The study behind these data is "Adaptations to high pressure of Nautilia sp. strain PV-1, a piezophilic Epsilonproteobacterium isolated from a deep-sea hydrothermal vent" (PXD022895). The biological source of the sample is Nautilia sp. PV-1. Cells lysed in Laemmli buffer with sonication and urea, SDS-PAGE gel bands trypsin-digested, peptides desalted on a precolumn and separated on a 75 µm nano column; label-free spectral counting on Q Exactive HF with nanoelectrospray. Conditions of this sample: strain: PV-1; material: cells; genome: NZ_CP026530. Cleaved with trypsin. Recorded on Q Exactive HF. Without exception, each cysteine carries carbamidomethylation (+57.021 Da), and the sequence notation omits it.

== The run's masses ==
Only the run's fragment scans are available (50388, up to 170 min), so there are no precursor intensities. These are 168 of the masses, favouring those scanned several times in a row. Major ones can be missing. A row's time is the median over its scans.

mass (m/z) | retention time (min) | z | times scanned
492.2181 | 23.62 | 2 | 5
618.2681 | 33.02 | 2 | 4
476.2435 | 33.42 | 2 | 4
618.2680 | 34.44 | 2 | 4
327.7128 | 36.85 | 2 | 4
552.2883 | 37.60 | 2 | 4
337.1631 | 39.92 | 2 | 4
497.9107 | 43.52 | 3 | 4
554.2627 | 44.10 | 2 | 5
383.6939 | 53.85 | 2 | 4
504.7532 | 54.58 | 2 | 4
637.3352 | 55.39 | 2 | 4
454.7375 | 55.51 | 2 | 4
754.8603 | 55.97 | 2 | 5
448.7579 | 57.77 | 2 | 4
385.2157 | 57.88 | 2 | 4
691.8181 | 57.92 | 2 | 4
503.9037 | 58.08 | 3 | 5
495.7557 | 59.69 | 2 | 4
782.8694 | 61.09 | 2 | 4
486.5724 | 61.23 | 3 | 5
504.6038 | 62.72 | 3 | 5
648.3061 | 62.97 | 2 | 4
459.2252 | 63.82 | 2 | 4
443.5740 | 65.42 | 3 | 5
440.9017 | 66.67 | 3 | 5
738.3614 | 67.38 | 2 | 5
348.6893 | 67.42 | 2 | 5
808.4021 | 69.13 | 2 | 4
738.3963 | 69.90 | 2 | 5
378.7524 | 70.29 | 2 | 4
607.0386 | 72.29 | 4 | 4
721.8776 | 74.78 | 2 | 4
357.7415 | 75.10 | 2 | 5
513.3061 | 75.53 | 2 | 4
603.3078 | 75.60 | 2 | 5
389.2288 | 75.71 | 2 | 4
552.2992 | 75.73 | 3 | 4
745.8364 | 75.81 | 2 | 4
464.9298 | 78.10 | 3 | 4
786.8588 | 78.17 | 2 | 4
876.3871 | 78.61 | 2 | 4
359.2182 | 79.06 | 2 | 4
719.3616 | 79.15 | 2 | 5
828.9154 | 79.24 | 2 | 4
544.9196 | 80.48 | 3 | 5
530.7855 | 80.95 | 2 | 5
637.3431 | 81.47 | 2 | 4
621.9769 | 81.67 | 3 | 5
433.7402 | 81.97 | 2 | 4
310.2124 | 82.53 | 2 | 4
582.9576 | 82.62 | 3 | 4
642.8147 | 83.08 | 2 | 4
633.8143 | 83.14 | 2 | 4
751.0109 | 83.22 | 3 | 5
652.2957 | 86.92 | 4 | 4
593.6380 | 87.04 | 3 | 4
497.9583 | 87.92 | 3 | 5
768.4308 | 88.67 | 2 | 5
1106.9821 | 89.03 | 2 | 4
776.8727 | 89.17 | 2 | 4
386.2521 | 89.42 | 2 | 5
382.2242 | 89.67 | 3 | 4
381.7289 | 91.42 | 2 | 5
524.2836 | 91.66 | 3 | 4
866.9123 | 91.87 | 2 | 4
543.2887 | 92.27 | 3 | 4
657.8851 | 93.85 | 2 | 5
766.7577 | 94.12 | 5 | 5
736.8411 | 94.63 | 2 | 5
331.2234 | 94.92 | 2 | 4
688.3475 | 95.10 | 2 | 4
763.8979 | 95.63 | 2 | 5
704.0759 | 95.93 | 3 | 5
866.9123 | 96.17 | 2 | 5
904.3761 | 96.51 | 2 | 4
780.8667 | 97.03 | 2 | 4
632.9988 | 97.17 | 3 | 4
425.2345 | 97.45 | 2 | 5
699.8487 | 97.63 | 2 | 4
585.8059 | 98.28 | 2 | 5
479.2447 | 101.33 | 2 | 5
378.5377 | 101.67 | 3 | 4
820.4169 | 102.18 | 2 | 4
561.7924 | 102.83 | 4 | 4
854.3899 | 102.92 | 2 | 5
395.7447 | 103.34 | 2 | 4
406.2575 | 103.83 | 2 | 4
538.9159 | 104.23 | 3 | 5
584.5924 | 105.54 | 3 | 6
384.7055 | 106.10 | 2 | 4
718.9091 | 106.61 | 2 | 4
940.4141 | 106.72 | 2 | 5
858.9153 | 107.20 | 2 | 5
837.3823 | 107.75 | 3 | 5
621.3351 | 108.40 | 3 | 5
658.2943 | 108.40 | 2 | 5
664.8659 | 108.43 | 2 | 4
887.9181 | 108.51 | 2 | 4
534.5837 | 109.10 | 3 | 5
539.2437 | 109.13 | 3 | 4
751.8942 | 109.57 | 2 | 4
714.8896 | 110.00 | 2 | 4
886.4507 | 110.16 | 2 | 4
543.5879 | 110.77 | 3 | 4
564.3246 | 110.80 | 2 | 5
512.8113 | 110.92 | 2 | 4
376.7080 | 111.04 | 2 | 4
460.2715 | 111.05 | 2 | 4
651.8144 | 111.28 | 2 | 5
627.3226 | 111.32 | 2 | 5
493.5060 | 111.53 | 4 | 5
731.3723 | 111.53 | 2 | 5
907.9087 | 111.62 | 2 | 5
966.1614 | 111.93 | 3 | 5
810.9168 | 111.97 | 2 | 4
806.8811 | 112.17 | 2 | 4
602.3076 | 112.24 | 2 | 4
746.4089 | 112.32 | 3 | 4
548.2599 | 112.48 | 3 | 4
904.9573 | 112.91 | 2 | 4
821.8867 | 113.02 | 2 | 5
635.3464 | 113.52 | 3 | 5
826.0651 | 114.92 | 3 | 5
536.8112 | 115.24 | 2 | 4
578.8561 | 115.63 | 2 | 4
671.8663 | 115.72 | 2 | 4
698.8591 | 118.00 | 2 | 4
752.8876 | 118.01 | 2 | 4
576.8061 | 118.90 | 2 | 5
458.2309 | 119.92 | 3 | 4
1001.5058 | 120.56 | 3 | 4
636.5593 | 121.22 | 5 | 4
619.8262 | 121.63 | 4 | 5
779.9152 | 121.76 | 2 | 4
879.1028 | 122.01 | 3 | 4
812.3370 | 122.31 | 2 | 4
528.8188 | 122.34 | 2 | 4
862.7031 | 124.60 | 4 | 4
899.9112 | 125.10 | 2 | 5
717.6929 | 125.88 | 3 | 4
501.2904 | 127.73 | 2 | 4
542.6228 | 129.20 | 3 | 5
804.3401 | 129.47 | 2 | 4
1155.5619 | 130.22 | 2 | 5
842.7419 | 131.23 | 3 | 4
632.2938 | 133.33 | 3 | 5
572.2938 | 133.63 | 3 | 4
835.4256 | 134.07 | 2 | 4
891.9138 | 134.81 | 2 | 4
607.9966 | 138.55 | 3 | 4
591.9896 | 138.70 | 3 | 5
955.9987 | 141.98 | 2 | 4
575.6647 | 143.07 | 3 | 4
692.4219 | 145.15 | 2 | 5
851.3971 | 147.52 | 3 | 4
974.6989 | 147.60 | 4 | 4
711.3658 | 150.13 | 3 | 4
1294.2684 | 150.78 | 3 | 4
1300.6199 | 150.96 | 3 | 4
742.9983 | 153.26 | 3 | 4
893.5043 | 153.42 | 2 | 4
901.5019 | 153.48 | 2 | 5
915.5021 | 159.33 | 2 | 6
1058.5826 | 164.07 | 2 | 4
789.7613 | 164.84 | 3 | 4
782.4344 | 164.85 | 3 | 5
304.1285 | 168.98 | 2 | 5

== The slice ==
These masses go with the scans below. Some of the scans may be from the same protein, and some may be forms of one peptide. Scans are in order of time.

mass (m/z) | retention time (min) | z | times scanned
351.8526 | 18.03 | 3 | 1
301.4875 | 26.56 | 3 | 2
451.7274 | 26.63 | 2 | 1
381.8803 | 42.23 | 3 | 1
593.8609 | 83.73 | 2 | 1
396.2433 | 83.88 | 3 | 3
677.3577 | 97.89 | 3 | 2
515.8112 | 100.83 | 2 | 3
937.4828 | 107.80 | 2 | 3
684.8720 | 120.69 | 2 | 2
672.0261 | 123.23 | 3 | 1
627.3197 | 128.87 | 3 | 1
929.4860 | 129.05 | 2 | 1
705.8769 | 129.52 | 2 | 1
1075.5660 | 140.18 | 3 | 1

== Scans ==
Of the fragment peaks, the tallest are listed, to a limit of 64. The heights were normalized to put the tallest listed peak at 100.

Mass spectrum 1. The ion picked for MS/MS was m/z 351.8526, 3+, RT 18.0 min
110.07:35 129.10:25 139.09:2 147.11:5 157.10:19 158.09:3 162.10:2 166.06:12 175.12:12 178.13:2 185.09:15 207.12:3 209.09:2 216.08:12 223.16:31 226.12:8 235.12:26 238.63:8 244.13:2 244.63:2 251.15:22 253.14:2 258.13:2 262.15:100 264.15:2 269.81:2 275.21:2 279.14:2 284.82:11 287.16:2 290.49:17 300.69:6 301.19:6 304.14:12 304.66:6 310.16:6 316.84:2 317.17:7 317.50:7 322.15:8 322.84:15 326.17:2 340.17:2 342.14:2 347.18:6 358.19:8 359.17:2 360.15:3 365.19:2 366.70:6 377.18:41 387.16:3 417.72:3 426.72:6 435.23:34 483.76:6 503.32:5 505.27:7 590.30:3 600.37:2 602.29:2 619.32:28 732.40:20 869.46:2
Leading candidate: SPHINKDSR - firm
Protein: Small ribosomal subunit protein uS10 (rpsJ, B9L6N4, Nautilia profundicola)
Peak annotations:
* 175.12 = y1
* 262.15 = y2
* 377.18 = y3
* 505.27 = y4
* 253.14 = y4++
* 619.32 = y5
* 310.16 = y5++
* 732.40 = y6
* 366.70 = y6++
* 869.46 = y7
* 290.49 = y7+++
* 483.76 = y8++
* 322.84 = y8+++
* 185.09 = b2
* 322.15 = b3
* 435.23 = b4
* 158.09 = y1-NH3
* 359.17 = y3-H2O
* 360.15 = y3-NH3
* 244.63 = y4-NH3++
* 602.29 = y5-NH3
* 358.19 = y6-NH3++
* 426.72 = y7-NH3++
* 304.14 = b3-H2O
* 157.10 = a2
* 207.12 = internal PH-CO
* 223.16 = internal HI-CO
* 235.12 = internal PH
* 244.13 = internal KD
* 251.15 = internal HI
* 365.19 = internal HIN
* 110.07 = immonium H

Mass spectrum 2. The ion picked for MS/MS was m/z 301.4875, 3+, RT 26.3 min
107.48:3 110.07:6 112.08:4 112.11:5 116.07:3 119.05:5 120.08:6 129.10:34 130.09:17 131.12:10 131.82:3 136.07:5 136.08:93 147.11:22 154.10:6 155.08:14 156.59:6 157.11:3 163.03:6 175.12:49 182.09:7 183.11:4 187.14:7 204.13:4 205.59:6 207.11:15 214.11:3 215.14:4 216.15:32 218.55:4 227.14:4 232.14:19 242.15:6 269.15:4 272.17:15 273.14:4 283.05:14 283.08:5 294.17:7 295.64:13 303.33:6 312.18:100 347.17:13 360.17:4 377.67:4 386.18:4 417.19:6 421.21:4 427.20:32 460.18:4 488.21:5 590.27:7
Leading candidate: LQAYDHR - firm
Protein: Small ribosomal subunit protein uS10 (rpsJ, B9L6N4, Nautilia profundicola)
Peak annotations:
* 175.12 = y1
* 312.18 = y2
* 156.59 = y2++
* 427.20 = y3
* 214.11 = y3++
* 590.27 = y4
* 295.64 = y4++
* 242.15 = b2
* 157.11 = y1-H2O
* 294.17 = y2-H2O
* 205.59 = y3-NH3++
* 386.18 = y6-H2O++
* 110.07 = immonium H
* 136.08 = immonium Y

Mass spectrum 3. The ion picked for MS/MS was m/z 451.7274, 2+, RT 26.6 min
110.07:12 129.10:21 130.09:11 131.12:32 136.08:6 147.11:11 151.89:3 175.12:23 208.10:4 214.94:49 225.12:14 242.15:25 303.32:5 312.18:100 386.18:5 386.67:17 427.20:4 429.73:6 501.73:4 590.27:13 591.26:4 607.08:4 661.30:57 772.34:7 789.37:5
Same neutral mass as scan 2, at another charge and at about the same time. Shared peaks include scan 2's b2, y1, y2, y3 and y4.
Leading candidate: LQAYDHR - firm
Protein: Small ribosomal subunit protein uS10 (rpsJ, B9L6N4, Nautilia profundicola)
Peak annotations:
* 175.12 = y1
* 312.18 = y2
* 427.20 = y3
* 590.27 = y4
* 661.30 = y5
* 789.37 = y6
* 242.15 = b2
* 772.34 = y6-NH3
* 386.18 = y6-H2O++
* 386.67 = y6-NH3++
* 225.12 = b2-NH3
* 110.07 = immonium H
* 136.08 = immonium Y

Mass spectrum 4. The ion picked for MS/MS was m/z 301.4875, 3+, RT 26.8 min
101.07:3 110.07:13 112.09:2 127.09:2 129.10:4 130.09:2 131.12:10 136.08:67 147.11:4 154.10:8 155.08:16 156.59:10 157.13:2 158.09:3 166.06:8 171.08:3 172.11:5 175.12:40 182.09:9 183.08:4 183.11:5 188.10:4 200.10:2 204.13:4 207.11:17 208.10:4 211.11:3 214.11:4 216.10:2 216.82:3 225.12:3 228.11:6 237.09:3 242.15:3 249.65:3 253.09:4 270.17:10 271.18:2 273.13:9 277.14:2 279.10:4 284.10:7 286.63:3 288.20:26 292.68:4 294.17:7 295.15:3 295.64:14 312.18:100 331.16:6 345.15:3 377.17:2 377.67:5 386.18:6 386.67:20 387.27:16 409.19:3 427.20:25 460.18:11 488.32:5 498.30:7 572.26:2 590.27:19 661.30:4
The same precursor as scan 2. Recurring here: that scan's b2, y1, y2, y2++, y3, y3++, y4 and y4++.
Leading candidate: LQAYDHR - firm
Protein: Small ribosomal subunit protein uS10 (rpsJ, B9L6N4, Nautilia profundicola)
Peak annotations:
* 175.12 = y1
* 312.18 = y2
* 156.59 = y2++
* 427.20 = y3
* 214.11 = y3++
* 590.27 = y4
* 295.64 = y4++
* 661.30 = y5
* 331.16 = y5++
* 242.15 = b2
* 158.09 = y1-NH3
* 294.17 = y2-H2O
* 295.15 = y2-NH3
* 409.19 = y3-H2O
* 572.26 = y4-H2O
* 286.63 = y4-H2O++
* 386.18 = y6-H2O++
* 386.67 = y6-NH3++
* 225.12 = b2-NH3
* 172.11 = internal QA-CO
* 200.10 = internal QA
* 253.09 = internal DH
* 279.10 = internal YD
* 101.07 = immonium Q
* 110.07 = immonium H
* 112.09 = immonium R-NH3
* 136.08 = immonium Y

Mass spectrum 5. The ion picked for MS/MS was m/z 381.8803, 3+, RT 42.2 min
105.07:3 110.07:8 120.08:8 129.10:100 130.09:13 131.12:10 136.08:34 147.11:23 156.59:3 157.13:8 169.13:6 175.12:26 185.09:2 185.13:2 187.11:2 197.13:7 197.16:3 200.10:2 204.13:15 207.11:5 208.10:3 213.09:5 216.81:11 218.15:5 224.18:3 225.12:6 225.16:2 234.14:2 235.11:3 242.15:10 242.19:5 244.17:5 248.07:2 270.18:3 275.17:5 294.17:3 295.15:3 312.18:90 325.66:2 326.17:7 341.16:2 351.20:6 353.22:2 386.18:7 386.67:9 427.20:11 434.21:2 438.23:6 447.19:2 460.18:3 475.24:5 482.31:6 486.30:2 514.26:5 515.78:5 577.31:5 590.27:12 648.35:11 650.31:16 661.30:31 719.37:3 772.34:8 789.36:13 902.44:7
Against scan 2, this peptide measures about 241.18 Da heavier. The peaks in common include scan 2's y1, y2, y2++, y3 and y4.
Leading candidate: IKLQAYDHR - firm
Protein: Small ribosomal subunit protein uS10 (rpsJ, B9L6N4, Nautilia profundicola)
Peak annotations:
* 175.12 = y1
* 312.18 = y2
* 156.59 = y2++
* 427.20 = y3
* 590.27 = y4
* 661.30 = y5
* 789.36 = y6
* 902.44 = y7
* 515.78 = y8++
* 242.19 = b2
* 294.17 = y2-H2O
* 295.15 = y2-NH3
* 772.34 = y6-NH3
* 386.18 = y6-H2O++
* 386.67 = y6-NH3++
* 224.18 = b2-H2O
* 225.16 = b2-NH3
* 169.13 = b3-H2O++
* 200.10 = internal QA
* 207.11 = internal AY-CO
* 235.11 = internal AY
* 242.15 = internal LQ
* 110.07 = immonium H
* 136.08 = immonium Y

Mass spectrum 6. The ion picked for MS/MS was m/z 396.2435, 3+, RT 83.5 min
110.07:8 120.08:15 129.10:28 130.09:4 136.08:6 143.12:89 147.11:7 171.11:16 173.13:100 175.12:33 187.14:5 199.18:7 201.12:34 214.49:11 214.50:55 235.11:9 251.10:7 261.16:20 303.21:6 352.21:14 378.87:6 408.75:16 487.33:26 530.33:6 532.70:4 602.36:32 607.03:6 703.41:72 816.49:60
Leading candidate: AVSIITDAIKR - firm
Protein: Small ribosomal subunit protein uS10 (rpsJ, B9L6N4, Nautilia profundicola)
Peak annotations:
* 175.12 = y1
* 303.21 = y2
* 487.33 = y4
* 602.36 = y5
* 703.41 = y6
* 352.21 = y6++
* 816.49 = y7
* 408.75 = y7++
* 171.11 = b2
* 143.12 = a2
* 173.13 = internal SI-CO
* 201.12 = internal SI

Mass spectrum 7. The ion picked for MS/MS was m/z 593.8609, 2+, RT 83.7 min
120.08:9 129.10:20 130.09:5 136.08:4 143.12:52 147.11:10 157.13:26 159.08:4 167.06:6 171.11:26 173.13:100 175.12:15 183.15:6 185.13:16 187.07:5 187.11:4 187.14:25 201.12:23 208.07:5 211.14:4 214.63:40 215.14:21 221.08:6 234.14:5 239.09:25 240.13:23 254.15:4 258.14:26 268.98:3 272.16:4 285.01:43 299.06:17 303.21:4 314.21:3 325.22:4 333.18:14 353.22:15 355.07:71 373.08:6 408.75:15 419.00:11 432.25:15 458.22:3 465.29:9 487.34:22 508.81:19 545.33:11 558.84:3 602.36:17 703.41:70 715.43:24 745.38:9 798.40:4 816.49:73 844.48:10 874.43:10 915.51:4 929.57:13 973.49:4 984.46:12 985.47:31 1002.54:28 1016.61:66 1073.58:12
The same neutral mass as scan 6, in a different charge state and at about the same time. Shared peaks include that scan's b2, y1, y2, y4, y5, y6, y7 and y7++.
Leading candidate: AVSIITDAIKR - firm
Protein: Small ribosomal subunit protein uS10 (rpsJ, B9L6N4, Nautilia profundicola)
Peak annotations:
* 175.12 = y1
* 303.21 = y2
* 487.34 = y4
* 602.36 = y5
* 703.41 = y6
* 816.49 = y7
* 408.75 = y7++
* 929.57 = y8
* 465.29 = y8++
* 1016.61 = y9
* 508.81 = y9++
* 171.11 = b2
* 258.14 = b3
* 240.13 = b3-H2O
* 353.22 = b4-H2O
* 143.12 = a2
* 314.21 = internal SII

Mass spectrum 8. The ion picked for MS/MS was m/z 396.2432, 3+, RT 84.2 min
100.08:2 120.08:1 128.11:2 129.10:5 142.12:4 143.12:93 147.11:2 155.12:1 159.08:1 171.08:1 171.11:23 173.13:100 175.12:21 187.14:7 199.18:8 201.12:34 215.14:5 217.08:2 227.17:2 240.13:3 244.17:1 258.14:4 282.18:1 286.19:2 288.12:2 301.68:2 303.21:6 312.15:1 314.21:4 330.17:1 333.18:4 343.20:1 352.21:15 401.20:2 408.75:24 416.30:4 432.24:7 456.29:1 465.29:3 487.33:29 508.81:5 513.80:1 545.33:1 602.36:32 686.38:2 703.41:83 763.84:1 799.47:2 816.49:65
The same neutral mass as scan 7, in a different charge state and at about the same time. Recurring here: that scan's y2, y4, y5, y6, y7, y7++, y8++ and y9++.
Leading candidate: AVSIITDAIKR - firm
Protein: Small ribosomal subunit protein uS10 (rpsJ, B9L6N4, Nautilia profundicola)
Peak annotations:
* 175.12 = y1
* 303.21 = y2
* 416.30 = y3
* 487.33 = y4
* 244.17 = y4++
* 602.36 = y5
* 301.68 = y5++
* 703.41 = y6
* 352.21 = y6++
* 816.49 = y7
* 408.75 = y7++
* 465.29 = y8++
* 508.81 = y9++
* 171.11 = b2
* 258.14 = b3
* 286.19 = y2-NH3
* 686.38 = y6-NH3
* 343.20 = y6-H2O++
* 799.47 = y7-NH3
* 456.29 = y8-H2O++
* 240.13 = b3-H2O
* 143.12 = a2
* 173.13 = internal SI-CO
* 187.14 = internal IT-CO
* 199.18 = internal II-CO
* 201.12 = internal SI
* 215.14 = internal IT
* 217.08 = internal TD
* 227.17 = internal II
* 288.12 = internal TDA
* 312.15 = internal ITD-H2O
* 314.21 = internal SII
* 330.17 = internal ITD
* 401.20 = internal ITDA

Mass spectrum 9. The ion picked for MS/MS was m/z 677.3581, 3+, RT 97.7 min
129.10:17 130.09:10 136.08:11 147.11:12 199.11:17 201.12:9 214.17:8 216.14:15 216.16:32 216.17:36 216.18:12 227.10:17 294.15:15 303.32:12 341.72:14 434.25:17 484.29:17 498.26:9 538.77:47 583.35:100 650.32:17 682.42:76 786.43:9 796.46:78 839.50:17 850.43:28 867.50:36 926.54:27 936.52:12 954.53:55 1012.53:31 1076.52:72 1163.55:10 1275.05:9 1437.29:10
Leading candidate: RIVDVVNASPETVDQLM(+15.99)K - firm
Protein: Small ribosomal subunit protein uS10 (rpsJ, B9L6N4, Nautilia profundicola)
Peak annotations:
* 147.11 = y1
* 294.15 = y2
* 650.32 = y5
* 850.43 = y7
* 1076.52 = y9
* 538.77 = y9++
* 1163.55 = y10
* 484.29 = b4
* 583.35 = b5
* 682.42 = b6
* 341.72 = b6++
* 796.46 = b7
* 867.50 = b8
* 434.25 = b8++
* 954.53 = b9
* 129.10 = y1-H2O
* 130.09 = y1-NH3
* 786.43 = y7-CH4SO
* 1012.53 = y9-CH4SO
* 936.52 = b9-H2O
* 839.50 = a8
* 926.54 = a9
* 199.11 = internal PE-CO
* 201.12 = internal TV
* 227.10 = internal PE

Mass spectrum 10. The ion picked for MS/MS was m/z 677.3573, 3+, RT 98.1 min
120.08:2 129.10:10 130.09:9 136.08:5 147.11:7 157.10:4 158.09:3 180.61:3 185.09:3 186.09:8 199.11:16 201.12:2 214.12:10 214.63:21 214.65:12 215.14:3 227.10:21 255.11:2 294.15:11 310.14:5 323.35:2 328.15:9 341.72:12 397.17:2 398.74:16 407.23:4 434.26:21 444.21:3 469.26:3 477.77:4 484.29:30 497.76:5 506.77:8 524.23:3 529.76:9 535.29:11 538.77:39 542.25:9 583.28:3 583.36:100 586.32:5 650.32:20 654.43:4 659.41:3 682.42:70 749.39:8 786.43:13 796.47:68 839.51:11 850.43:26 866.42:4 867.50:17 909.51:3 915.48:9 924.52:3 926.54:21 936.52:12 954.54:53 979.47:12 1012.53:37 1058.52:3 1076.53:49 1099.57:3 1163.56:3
The same precursor as scan 9 and at about the same time. Recurring here: scan 9's b9, y1, y2, y5, y7, y9, y9++ and y10.
Leading candidate: RIVDVVNASPETVDQLM(+15.99)K - firm
Protein: Small ribosomal subunit protein uS10 (rpsJ, B9L6N4, Nautilia profundicola)
Peak annotations:
* 147.11 = y1
* 294.15 = y2
* 407.23 = y3
* 535.29 = y4
* 650.32 = y5
* 749.39 = y6
* 850.43 = y7
* 979.47 = y8
* 1076.53 = y9
* 538.77 = y9++
* 1163.56 = y10
* 484.29 = b4
* 583.36 = b5
* 682.42 = b6
* 341.72 = b6++
* 796.47 = b7
* 398.74 = b7++
* 867.50 = b8
* 434.26 = b8++
* 954.54 = b9
* 477.77 = b9++
* 129.10 = y1-H2O
* 130.09 = y1-NH3
* 586.32 = y5-CH4SO
* 786.43 = y7-CH4SO
* 915.48 = y8-CH4SO
* 1012.53 = y9-CH4SO
* 1058.52 = y9-H2O
* 506.77 = y9-CH4SO++
* 529.76 = y9-H2O++
* 1099.57 = y10-CH4SO
* 936.52 = b9-H2O
* 469.26 = b9-NH3++
* 654.43 = a6
* 839.51 = a8
* 926.54 = a9
* 157.10 = internal SP-CO
* 158.09 = internal NA-CO
* 185.09 = internal SP
* 186.09 = internal NA
* 199.11 = internal PE-CO
* 201.12 = internal TV
* 214.12 = internal VN
* 227.10 = internal PE
* 310.14 = internal PET-H2O
* 328.15 = internal PET
* 444.21 = internal TVDQ
* 542.25 = internal PETVD

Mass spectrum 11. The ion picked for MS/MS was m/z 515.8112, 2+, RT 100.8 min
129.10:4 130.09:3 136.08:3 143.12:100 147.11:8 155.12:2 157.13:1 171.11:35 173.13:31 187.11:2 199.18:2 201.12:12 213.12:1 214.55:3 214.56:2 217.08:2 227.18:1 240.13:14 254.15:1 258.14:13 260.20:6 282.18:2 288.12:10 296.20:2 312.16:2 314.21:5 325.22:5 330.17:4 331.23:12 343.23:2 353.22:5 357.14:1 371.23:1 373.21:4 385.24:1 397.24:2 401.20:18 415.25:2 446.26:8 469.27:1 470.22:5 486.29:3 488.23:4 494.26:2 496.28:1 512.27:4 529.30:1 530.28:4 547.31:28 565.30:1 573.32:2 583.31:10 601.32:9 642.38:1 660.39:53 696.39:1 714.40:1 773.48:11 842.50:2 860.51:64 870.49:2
Relative to scan 7, the neutral mass is about 156.10 Da lighter. Shared peaks include scan 7's b2 and b3. Moved by the same mass: scan 7's y2 to 147.11 (y1 here), y4 to 331.23 (y3 here), y5 to 446.26 (y4 here), y6 to 547.31 (y5 here), y7 to 660.39 (y6 here).
Leading candidate: AVSIITDAIK - firm
Protein: Small ribosomal subunit protein uS10 (rpsJ, B9L6N4, Nautilia profundicola)
Peak annotations:
* 147.11 = y1
* 260.20 = y2
* 331.23 = y3
* 446.26 = y4
* 547.31 = y5
* 660.39 = y6
* 773.48 = y7
* 860.51 = y8
* 171.11 = b2
* 258.14 = b3
* 371.23 = b4
* 129.10 = y1-H2O
* 130.09 = y1-NH3
* 314.21 = y3-NH3
* 529.30 = y5-H2O
* 530.28 = y5-NH3
* 642.38 = y6-H2O
* 842.50 = y8-H2O
* 240.13 = b3-H2O
* 353.22 = b4-H2O
* 143.12 = a2
* 343.23 = a4
* 173.13 = internal SI-CO
* 187.11 = internal VS
* 199.18 = internal II-CO
* 201.12 = internal SI
* 217.08 = internal TD
* 227.18 = internal II
* 288.12 = internal TDA
* 312.16 = internal ITD-H2O
* 330.17 = internal ITD
* 401.20 = internal ITDA
* 415.25 = internal SIIT

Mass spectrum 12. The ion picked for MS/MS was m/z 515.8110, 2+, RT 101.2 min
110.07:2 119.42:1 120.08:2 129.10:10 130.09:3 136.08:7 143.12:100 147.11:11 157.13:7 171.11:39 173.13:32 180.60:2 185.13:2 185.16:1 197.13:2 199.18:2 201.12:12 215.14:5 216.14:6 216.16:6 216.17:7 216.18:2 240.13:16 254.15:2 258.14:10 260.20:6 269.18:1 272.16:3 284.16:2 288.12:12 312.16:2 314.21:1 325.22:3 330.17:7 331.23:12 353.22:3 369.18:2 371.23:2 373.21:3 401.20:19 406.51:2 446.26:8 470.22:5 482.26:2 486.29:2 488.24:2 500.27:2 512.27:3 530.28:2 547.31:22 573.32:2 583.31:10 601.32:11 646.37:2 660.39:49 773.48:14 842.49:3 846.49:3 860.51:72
The same precursor as scan 11 and at about the same time. The peaks in common include that scan's y1, y2, y3, y4, y5, y6, y7 and y8.
Leading candidate: AVSIITDAIK - firm
Protein: Small ribosomal subunit protein uS10 (rpsJ, B9L6N4, Nautilia profundicola)
Peak annotations:
* 147.11 = y1
* 260.20 = y2
* 331.23 = y3
* 446.26 = y4
* 547.31 = y5
* 660.39 = y6
* 773.48 = y7
* 860.51 = y8
* 171.11 = b2
* 258.14 = b3
* 371.23 = b4
* 129.10 = y1-H2O
* 130.09 = y1-NH3
* 314.21 = y3-NH3
* 530.28 = y5-NH3
* 842.49 = y8-H2O
* 240.13 = b3-H2O
* 353.22 = b4-H2O
* 143.12 = a2
* 157.13 = internal AI-CO
* 173.13 = internal SI-CO
* 185.13 = internal AI
* 197.13 = internal IT-H2O
* 201.12 = internal SI
* 215.14 = internal IT
* 288.12 = internal TDA
* 312.16 = internal ITD-H2O
* 330.17 = internal ITD
* 401.20 = internal ITDA

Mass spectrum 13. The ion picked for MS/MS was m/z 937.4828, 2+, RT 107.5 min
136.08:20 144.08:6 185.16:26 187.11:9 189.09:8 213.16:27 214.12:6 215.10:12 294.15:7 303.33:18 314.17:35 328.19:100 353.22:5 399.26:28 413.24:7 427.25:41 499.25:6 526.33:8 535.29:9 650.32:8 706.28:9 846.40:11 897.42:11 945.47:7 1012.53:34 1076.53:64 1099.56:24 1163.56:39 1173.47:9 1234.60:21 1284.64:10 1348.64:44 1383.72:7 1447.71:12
Compared with scan 10, this peptide measures about 156.10 Da lighter. Shared peaks include scan 10's y2, y4, y5, y9 and y10. Moved by the same mass: that scan's b4 to 328.19 (b3 here), b5 to 427.25 (b4 here), b6 to 526.33 (b5 here).
Leading candidate: IVDVVNASPETVDQLM(+15.99)K - firm
Protein: Small ribosomal subunit protein uS10 (rpsJ, B9L6N4, Nautilia profundicola)
Peak annotations:
* 294.15 = y2
* 535.29 = y4
* 650.32 = y5
* 1076.53 = y9
* 1163.56 = y10
* 1234.60 = y11
* 1348.64 = y12
* 1447.71 = y13
* 213.16 = b2
* 328.19 = b3
* 427.25 = b4
* 526.33 = b5
* 1012.53 = y9-CH4SO
* 1099.56 = y10-CH4SO
* 1284.64 = y12-CH4SO
* 1383.72 = y13-CH4SO
* 185.16 = a2
* 399.26 = a4
* 187.11 = internal VD-CO
* 214.12 = internal VN
* 215.10 = internal VD
* 314.17 = internal VDV
* 413.24 = internal VDVV

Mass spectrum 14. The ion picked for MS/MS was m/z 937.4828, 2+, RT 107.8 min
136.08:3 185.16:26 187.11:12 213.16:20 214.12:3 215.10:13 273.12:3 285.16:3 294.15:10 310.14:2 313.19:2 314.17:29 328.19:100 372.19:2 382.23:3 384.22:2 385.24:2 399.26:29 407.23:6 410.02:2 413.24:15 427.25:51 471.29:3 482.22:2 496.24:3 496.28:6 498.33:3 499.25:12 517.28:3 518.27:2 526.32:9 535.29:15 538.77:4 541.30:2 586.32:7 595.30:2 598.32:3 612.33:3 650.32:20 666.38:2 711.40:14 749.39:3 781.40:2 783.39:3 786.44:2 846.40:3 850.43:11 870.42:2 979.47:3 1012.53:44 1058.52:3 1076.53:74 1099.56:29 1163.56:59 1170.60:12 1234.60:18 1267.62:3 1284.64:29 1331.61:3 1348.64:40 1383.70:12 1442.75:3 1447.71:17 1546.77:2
The same precursor as scan 13 and at about the same time. Shared peaks include that scan's y2, y4, y5, y9, y10, y11, y12 and y13.
Leading candidate: IVDVVNASPETVDQLM(+15.99)K - firm
Protein: Small ribosomal subunit protein uS10 (rpsJ, B9L6N4, Nautilia profundicola)
Peak annotations:
* 294.15 = y2
* 407.23 = y3
* 535.29 = y4
* 650.32 = y5
* 749.39 = y6
* 850.43 = y7
* 979.47 = y8
* 1076.53 = y9
* 538.77 = y9++
* 1163.56 = y10
* 1234.60 = y11
* 1348.64 = y12
* 1447.71 = y13
* 1546.77 = y14
* 213.16 = b2
* 328.19 = b3
* 427.25 = b4
* 526.32 = b5
* 711.40 = b7
* 471.29 = y4-CH4SO
* 517.28 = y4-H2O
* 518.27 = y4-NH3
* 586.32 = y5-CH4SO
* 786.44 = y7-CH4SO
* 1012.53 = y9-CH4SO
* 1058.52 = y9-H2O
* 1099.56 = y10-CH4SO
* 1170.60 = y11-CH4SO
* 1284.64 = y12-CH4SO
* 1331.61 = y12-NH3
* 781.40 = b8-NH3
* 185.16 = a2
* 399.26 = a4
* 498.33 = a5
* 187.11 = internal VD-CO
* 214.12 = internal VN
* 215.10 = internal VD
* 273.12 = internal NAS
* 285.16 = internal VNA
* 313.19 = internal VVN
* 314.17 = internal VDV
* 372.19 = internal VNAS
* 384.22 = internal VVNA
* 413.24 = internal VDVV

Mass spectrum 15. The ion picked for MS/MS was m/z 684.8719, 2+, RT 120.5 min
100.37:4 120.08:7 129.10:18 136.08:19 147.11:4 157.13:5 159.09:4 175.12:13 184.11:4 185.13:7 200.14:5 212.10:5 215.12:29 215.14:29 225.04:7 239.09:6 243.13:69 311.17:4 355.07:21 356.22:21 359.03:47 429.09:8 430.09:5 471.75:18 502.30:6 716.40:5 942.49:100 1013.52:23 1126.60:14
Leading candidate: LELAPEVDVEVR - firm
Protein: Small ribosomal subunit protein uS10 (rpsJ, B9L6N4, Nautilia profundicola)
Peak annotations:
* 175.12 = y1
* 502.30 = y4
* 716.40 = y6
* 942.49 = y8
* 471.75 = y8++
* 1013.52 = y9
* 1126.60 = y10
* 243.13 = b2
* 356.22 = b3
* 215.14 = a2
* 157.13 = internal LA-CO
* 185.13 = internal LA

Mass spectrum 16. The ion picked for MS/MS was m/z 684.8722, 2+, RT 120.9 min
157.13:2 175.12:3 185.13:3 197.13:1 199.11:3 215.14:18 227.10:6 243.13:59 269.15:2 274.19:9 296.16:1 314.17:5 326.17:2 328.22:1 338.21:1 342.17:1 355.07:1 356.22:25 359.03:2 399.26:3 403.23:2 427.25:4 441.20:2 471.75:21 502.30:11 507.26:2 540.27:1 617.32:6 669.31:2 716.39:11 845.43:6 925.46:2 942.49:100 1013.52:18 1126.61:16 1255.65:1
The same precursor as scan 15 and at about the same time. The peaks in common include scan 15's b3, y1, y4, y6, y8, y8++, y9 and y10.
Leading candidate: LELAPEVDVEVR - firm
Protein: Small ribosomal subunit protein uS10 (rpsJ, B9L6N4, Nautilia profundicola)
Peak annotations:
* 175.12 = y1
* 274.19 = y2
* 403.23 = y3
* 502.30 = y4
* 617.32 = y5
* 716.39 = y6
* 845.43 = y7
* 942.49 = y8
* 471.75 = y8++
* 1013.52 = y9
* 507.26 = y9++
* 1126.61 = y10
* 1255.65 = y11
* 243.13 = b2
* 356.22 = b3
* 427.25 = b4
* 925.46 = y8-NH3
* 338.21 = b3-H2O
* 215.14 = a2
* 328.22 = a3
* 399.26 = a4
* 157.13 = internal LA-CO
* 185.13 = internal LA
* 199.11 = internal PE-CO
* 227.10 = internal PE
* 296.16 = internal ELA-H2O
* 314.17 = internal ELA
* 326.17 = internal PEV
* 441.20 = internal PEVD
* 540.27 = internal PEVDV
* 669.31 = internal PEVDVE

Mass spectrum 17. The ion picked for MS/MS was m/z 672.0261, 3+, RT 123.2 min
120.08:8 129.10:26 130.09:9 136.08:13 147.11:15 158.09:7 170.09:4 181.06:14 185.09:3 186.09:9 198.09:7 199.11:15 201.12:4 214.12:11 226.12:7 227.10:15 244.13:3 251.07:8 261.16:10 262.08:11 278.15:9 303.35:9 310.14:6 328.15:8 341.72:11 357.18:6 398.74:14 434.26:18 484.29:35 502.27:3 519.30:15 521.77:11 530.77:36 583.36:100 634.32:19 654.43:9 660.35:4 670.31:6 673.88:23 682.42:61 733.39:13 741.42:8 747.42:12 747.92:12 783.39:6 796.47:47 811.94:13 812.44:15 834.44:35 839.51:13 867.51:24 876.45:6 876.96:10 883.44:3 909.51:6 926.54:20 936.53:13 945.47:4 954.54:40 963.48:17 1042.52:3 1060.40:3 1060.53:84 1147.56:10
Against scan 10, this peptide measures about 15.99 Da lighter. Shared peaks include that scan's b6, b6++, b7, b7++, b8, b8++, b9 and y1. Moved by the same mass: scan 10's y2 to 278.15, y4 to 519.30, y5 to 634.32, y6 to 733.39, y7 to 834.44.
Leading candidate: RIVDVVNASPETVDQLMK - firm
Protein: Small ribosomal subunit protein uS10 (rpsJ, B9L6N4, Nautilia profundicola)
Peak annotations:
* 147.11 = y1
* 278.15 = y2
* 519.30 = y4
* 634.32 = y5
* 733.39 = y6
* 834.44 = y7
* 963.48 = y8
* 1060.53 = y9
* 530.77 = y9++
* 1147.56 = y10
* 484.29 = b4
* 583.36 = b5
* 682.42 = b6
* 341.72 = b6++
* 796.47 = b7
* 398.74 = b7++
* 867.51 = b8
* 434.26 = b8++
* 954.54 = b9
* 129.10 = y1-H2O
* 130.09 = y1-NH3
* 502.27 = y4-NH3
* 945.47 = y8-H2O
* 1042.52 = y9-H2O
* 521.77 = y9-H2O++
* 936.53 = b9-H2O
* 654.43 = a6
* 839.51 = a8
* 926.54 = a9
* 158.09 = internal NA-CO
* 185.09 = internal SP
* 186.09 = internal NA
* 199.11 = internal PE-CO
* 201.12 = internal TV
* 214.12 = internal VN
* 227.10 = internal PE
* 310.14 = internal PET-H2O
* 328.15 = internal PET
* 357.18 = internal DQL
* 670.31 = internal PETVDQ

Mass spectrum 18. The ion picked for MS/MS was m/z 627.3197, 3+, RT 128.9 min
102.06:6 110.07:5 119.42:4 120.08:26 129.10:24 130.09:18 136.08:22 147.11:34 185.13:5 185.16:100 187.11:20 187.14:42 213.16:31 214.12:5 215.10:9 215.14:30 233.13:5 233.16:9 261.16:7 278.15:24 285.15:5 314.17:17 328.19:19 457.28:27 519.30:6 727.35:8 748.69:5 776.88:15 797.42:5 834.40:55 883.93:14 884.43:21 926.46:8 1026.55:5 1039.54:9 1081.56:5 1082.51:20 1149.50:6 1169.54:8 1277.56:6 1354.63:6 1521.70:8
Compared with scan 13, the neutral mass is about 5.99 Da heavier. Shared peaks include scan 13's b2 and b3. Moved by the same mass: that scan's y9 to 1082.51, y10 to 1169.54, y12 to 1354.63.
Leading candidate: IVDVVNASPETVDQLMK with a sodium ion in place of a proton (+21.982 Da); the site is not settled - good
Protein: Small ribosomal subunit protein uS10 (rpsJ, B9L6N4, Nautilia profundicola)
Peak annotations:
* 147.11 = y1
* 278.15 = y2
* 519.30 = y4
* 1082.51 = y9
* 1169.54 = y10
* 1354.63 = y12
* 727.35 = y13++
* 776.88 = y14++
* 834.40 = y15++
* 883.93 = y16++
* 213.16 = b2
* 328.19 = b3
* 129.10 = y1-H2O
* 130.09 = y1-NH3
* 185.16 = a2
* 187.11 = internal VD-CO
* 214.12 = internal VN
* 215.10 = internal VD
* 285.15 = internal VNA
* 314.17 = internal VDV
* 884.43 = y16++ isotope

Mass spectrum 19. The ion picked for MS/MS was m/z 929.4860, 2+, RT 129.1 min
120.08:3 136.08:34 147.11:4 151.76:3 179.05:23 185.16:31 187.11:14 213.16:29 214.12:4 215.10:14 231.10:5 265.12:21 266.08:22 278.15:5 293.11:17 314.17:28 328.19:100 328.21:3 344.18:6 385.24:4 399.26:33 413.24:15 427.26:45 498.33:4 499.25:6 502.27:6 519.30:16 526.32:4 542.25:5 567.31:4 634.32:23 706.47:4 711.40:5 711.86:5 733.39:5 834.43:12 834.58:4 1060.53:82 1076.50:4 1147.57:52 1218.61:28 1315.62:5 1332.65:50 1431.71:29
Compared with scan 13, this peptide measures about 15.99 Da lighter. Shared peaks include scan 13's b2, b3, b4 and b5. Shifted by that mass: scan 13's y2 to 278.15, y4 to 519.30, y5 to 634.32, y9 to 1060.53, y10 to 1147.57.
Leading candidate: IVDVVNASPETVDQLMK - firm
Protein: Small ribosomal subunit protein uS10 (rpsJ, B9L6N4, Nautilia profundicola)
Peak annotations:
* 147.11 = y1
* 278.15 = y2
* 519.30 = y4
* 634.32 = y5
* 733.39 = y6
* 834.43 = y7
* 1060.53 = y9
* 1147.57 = y10
* 1218.61 = y11
* 1332.65 = y12
* 1431.71 = y13
* 213.16 = b2
* 328.19 = b3
* 427.26 = b4
* 526.32 = b5
* 711.40 = b7
* 502.27 = y4-NH3
* 1315.62 = y12-NH3
* 185.16 = a2
* 399.26 = a4
* 498.33 = a5
* 187.11 = internal VD-CO
* 214.12 = internal VN
* 215.10 = internal VD
* 231.10 = internal ET
* 314.17 = internal VDV
* 413.24 = internal VDVV
* 542.25 = internal PETVD

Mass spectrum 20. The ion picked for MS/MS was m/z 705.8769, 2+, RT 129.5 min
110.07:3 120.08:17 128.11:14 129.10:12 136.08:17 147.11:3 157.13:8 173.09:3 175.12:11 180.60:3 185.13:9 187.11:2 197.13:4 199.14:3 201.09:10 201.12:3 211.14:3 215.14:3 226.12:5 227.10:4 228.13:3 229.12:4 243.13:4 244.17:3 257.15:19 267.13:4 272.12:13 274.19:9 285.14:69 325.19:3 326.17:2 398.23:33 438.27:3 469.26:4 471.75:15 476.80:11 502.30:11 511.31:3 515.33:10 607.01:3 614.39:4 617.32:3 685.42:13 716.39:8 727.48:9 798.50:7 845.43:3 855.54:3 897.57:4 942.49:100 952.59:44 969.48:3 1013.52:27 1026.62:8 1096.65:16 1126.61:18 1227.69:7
Compared with scan 16, the neutral mass is about 42.01 Da heavier. Recurring here: that scan's y4, y5, y6, y7, y8, y8++, y9 and y10. Moved by the same mass: that scan's b2 to 285.14, b3 to 398.23, b4 to 469.26.
Leading candidate: (+42.01)-LELAPEVDVEVR - fair
Protein: Small ribosomal subunit protein uS10 (rpsJ, B9L6N4, Nautilia profundicola), if the peptide is right
Peak annotations:
* 175.12 = y1
* 274.19 = y2
* 502.30 = y4
* 617.32 = y5
* 716.39 = y6
* 845.43 = y7
* 942.49 = y8
* 471.75 = y8++
* 1013.52 = y9
* 1126.61 = y10
* 285.14 = b2
* 398.23 = b3
* 469.26 = b4
* 267.13 = b2-H2O
* 128.11 = a1
* 257.15 = a2
* 157.13 = internal LA-CO
* 185.13 = internal LA
* 201.12 = internal EV-CO
* 215.14 = internal EL-CO
* 227.10 = internal PE
* 229.12 = internal EV
* 243.13 = internal EL
* 326.17 = internal PEV

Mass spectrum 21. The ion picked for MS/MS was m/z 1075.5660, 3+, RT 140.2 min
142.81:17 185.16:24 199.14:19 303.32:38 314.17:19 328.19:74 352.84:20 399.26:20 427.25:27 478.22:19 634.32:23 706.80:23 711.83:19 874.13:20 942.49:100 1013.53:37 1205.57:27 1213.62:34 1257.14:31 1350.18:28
Leading candidate: IVDVVNASPETVDQLM(+15.99)KLELAPEVDVEVR as its M+1 isotope - tentative
Protein: Small ribosomal subunit protein uS10 (rpsJ, B9L6N4, Nautilia profundicola), if the peptide is right
Peak annotations:
* 942.49 = y8
* 1013.53 = y9
* 1213.62 = y21++
* 1257.14 = y22++
* 328.19 = b3
* 427.25 = b4
* 185.16 = a2
* 399.26 = a4
* 199.14 = internal VV
* 314.17 = internal VDV

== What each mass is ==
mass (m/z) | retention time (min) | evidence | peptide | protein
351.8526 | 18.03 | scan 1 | SPHINKDSR | rpsJ
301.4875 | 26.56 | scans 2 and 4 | LQAYDHR | rpsJ
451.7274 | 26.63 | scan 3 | LQAYDHR | rpsJ
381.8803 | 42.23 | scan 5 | IKLQAYDHR | rpsJ
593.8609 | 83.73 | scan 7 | AVSIITDAIKR | rpsJ
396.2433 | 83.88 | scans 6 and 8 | AVSIITDAIKR | rpsJ
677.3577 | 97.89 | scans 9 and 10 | RIVDVVNASPETVDQLM(+15.99)K | rpsJ
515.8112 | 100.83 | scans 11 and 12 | AVSIITDAIK | rpsJ
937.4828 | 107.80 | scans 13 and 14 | IVDVVNASPETVDQLM(+15.99)K | rpsJ
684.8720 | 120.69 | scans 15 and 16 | LELAPEVDVEVR | rpsJ
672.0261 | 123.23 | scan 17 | RIVDVVNASPETVDQLMK | rpsJ
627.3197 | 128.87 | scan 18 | IVDVVNASPETVDQLMK with a sodium ion in place of a proton (+21.982 Da); the site is not settled | rpsJ
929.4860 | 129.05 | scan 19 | IVDVVNASPETVDQLMK | rpsJ
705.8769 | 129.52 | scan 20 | (+42.01)-LELAPEVDVEVR (uncertain) | rpsJ, if the peptide is right
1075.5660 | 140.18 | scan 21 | IVDVVNASPETVDQLM(+15.99)KLELAPEVDVEVR as its M+1 isotope (uncertain) | rpsJ, if the peptide is right

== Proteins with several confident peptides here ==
- Scans 1, 2, 3, 4, 5, 6, 7, 8, 9, 10, 11, 12, 13, 14, 15, 16, 17, 18 and 19: 8 peptides of Small ribosomal subunit protein uS10 (rpsJ, B9L6N4, Nautilia profundicola). These scans cover residues 6-14, 19-29, 52-60 and 70-99 of its 102 residues. Scans 20 and 21 may belong here too.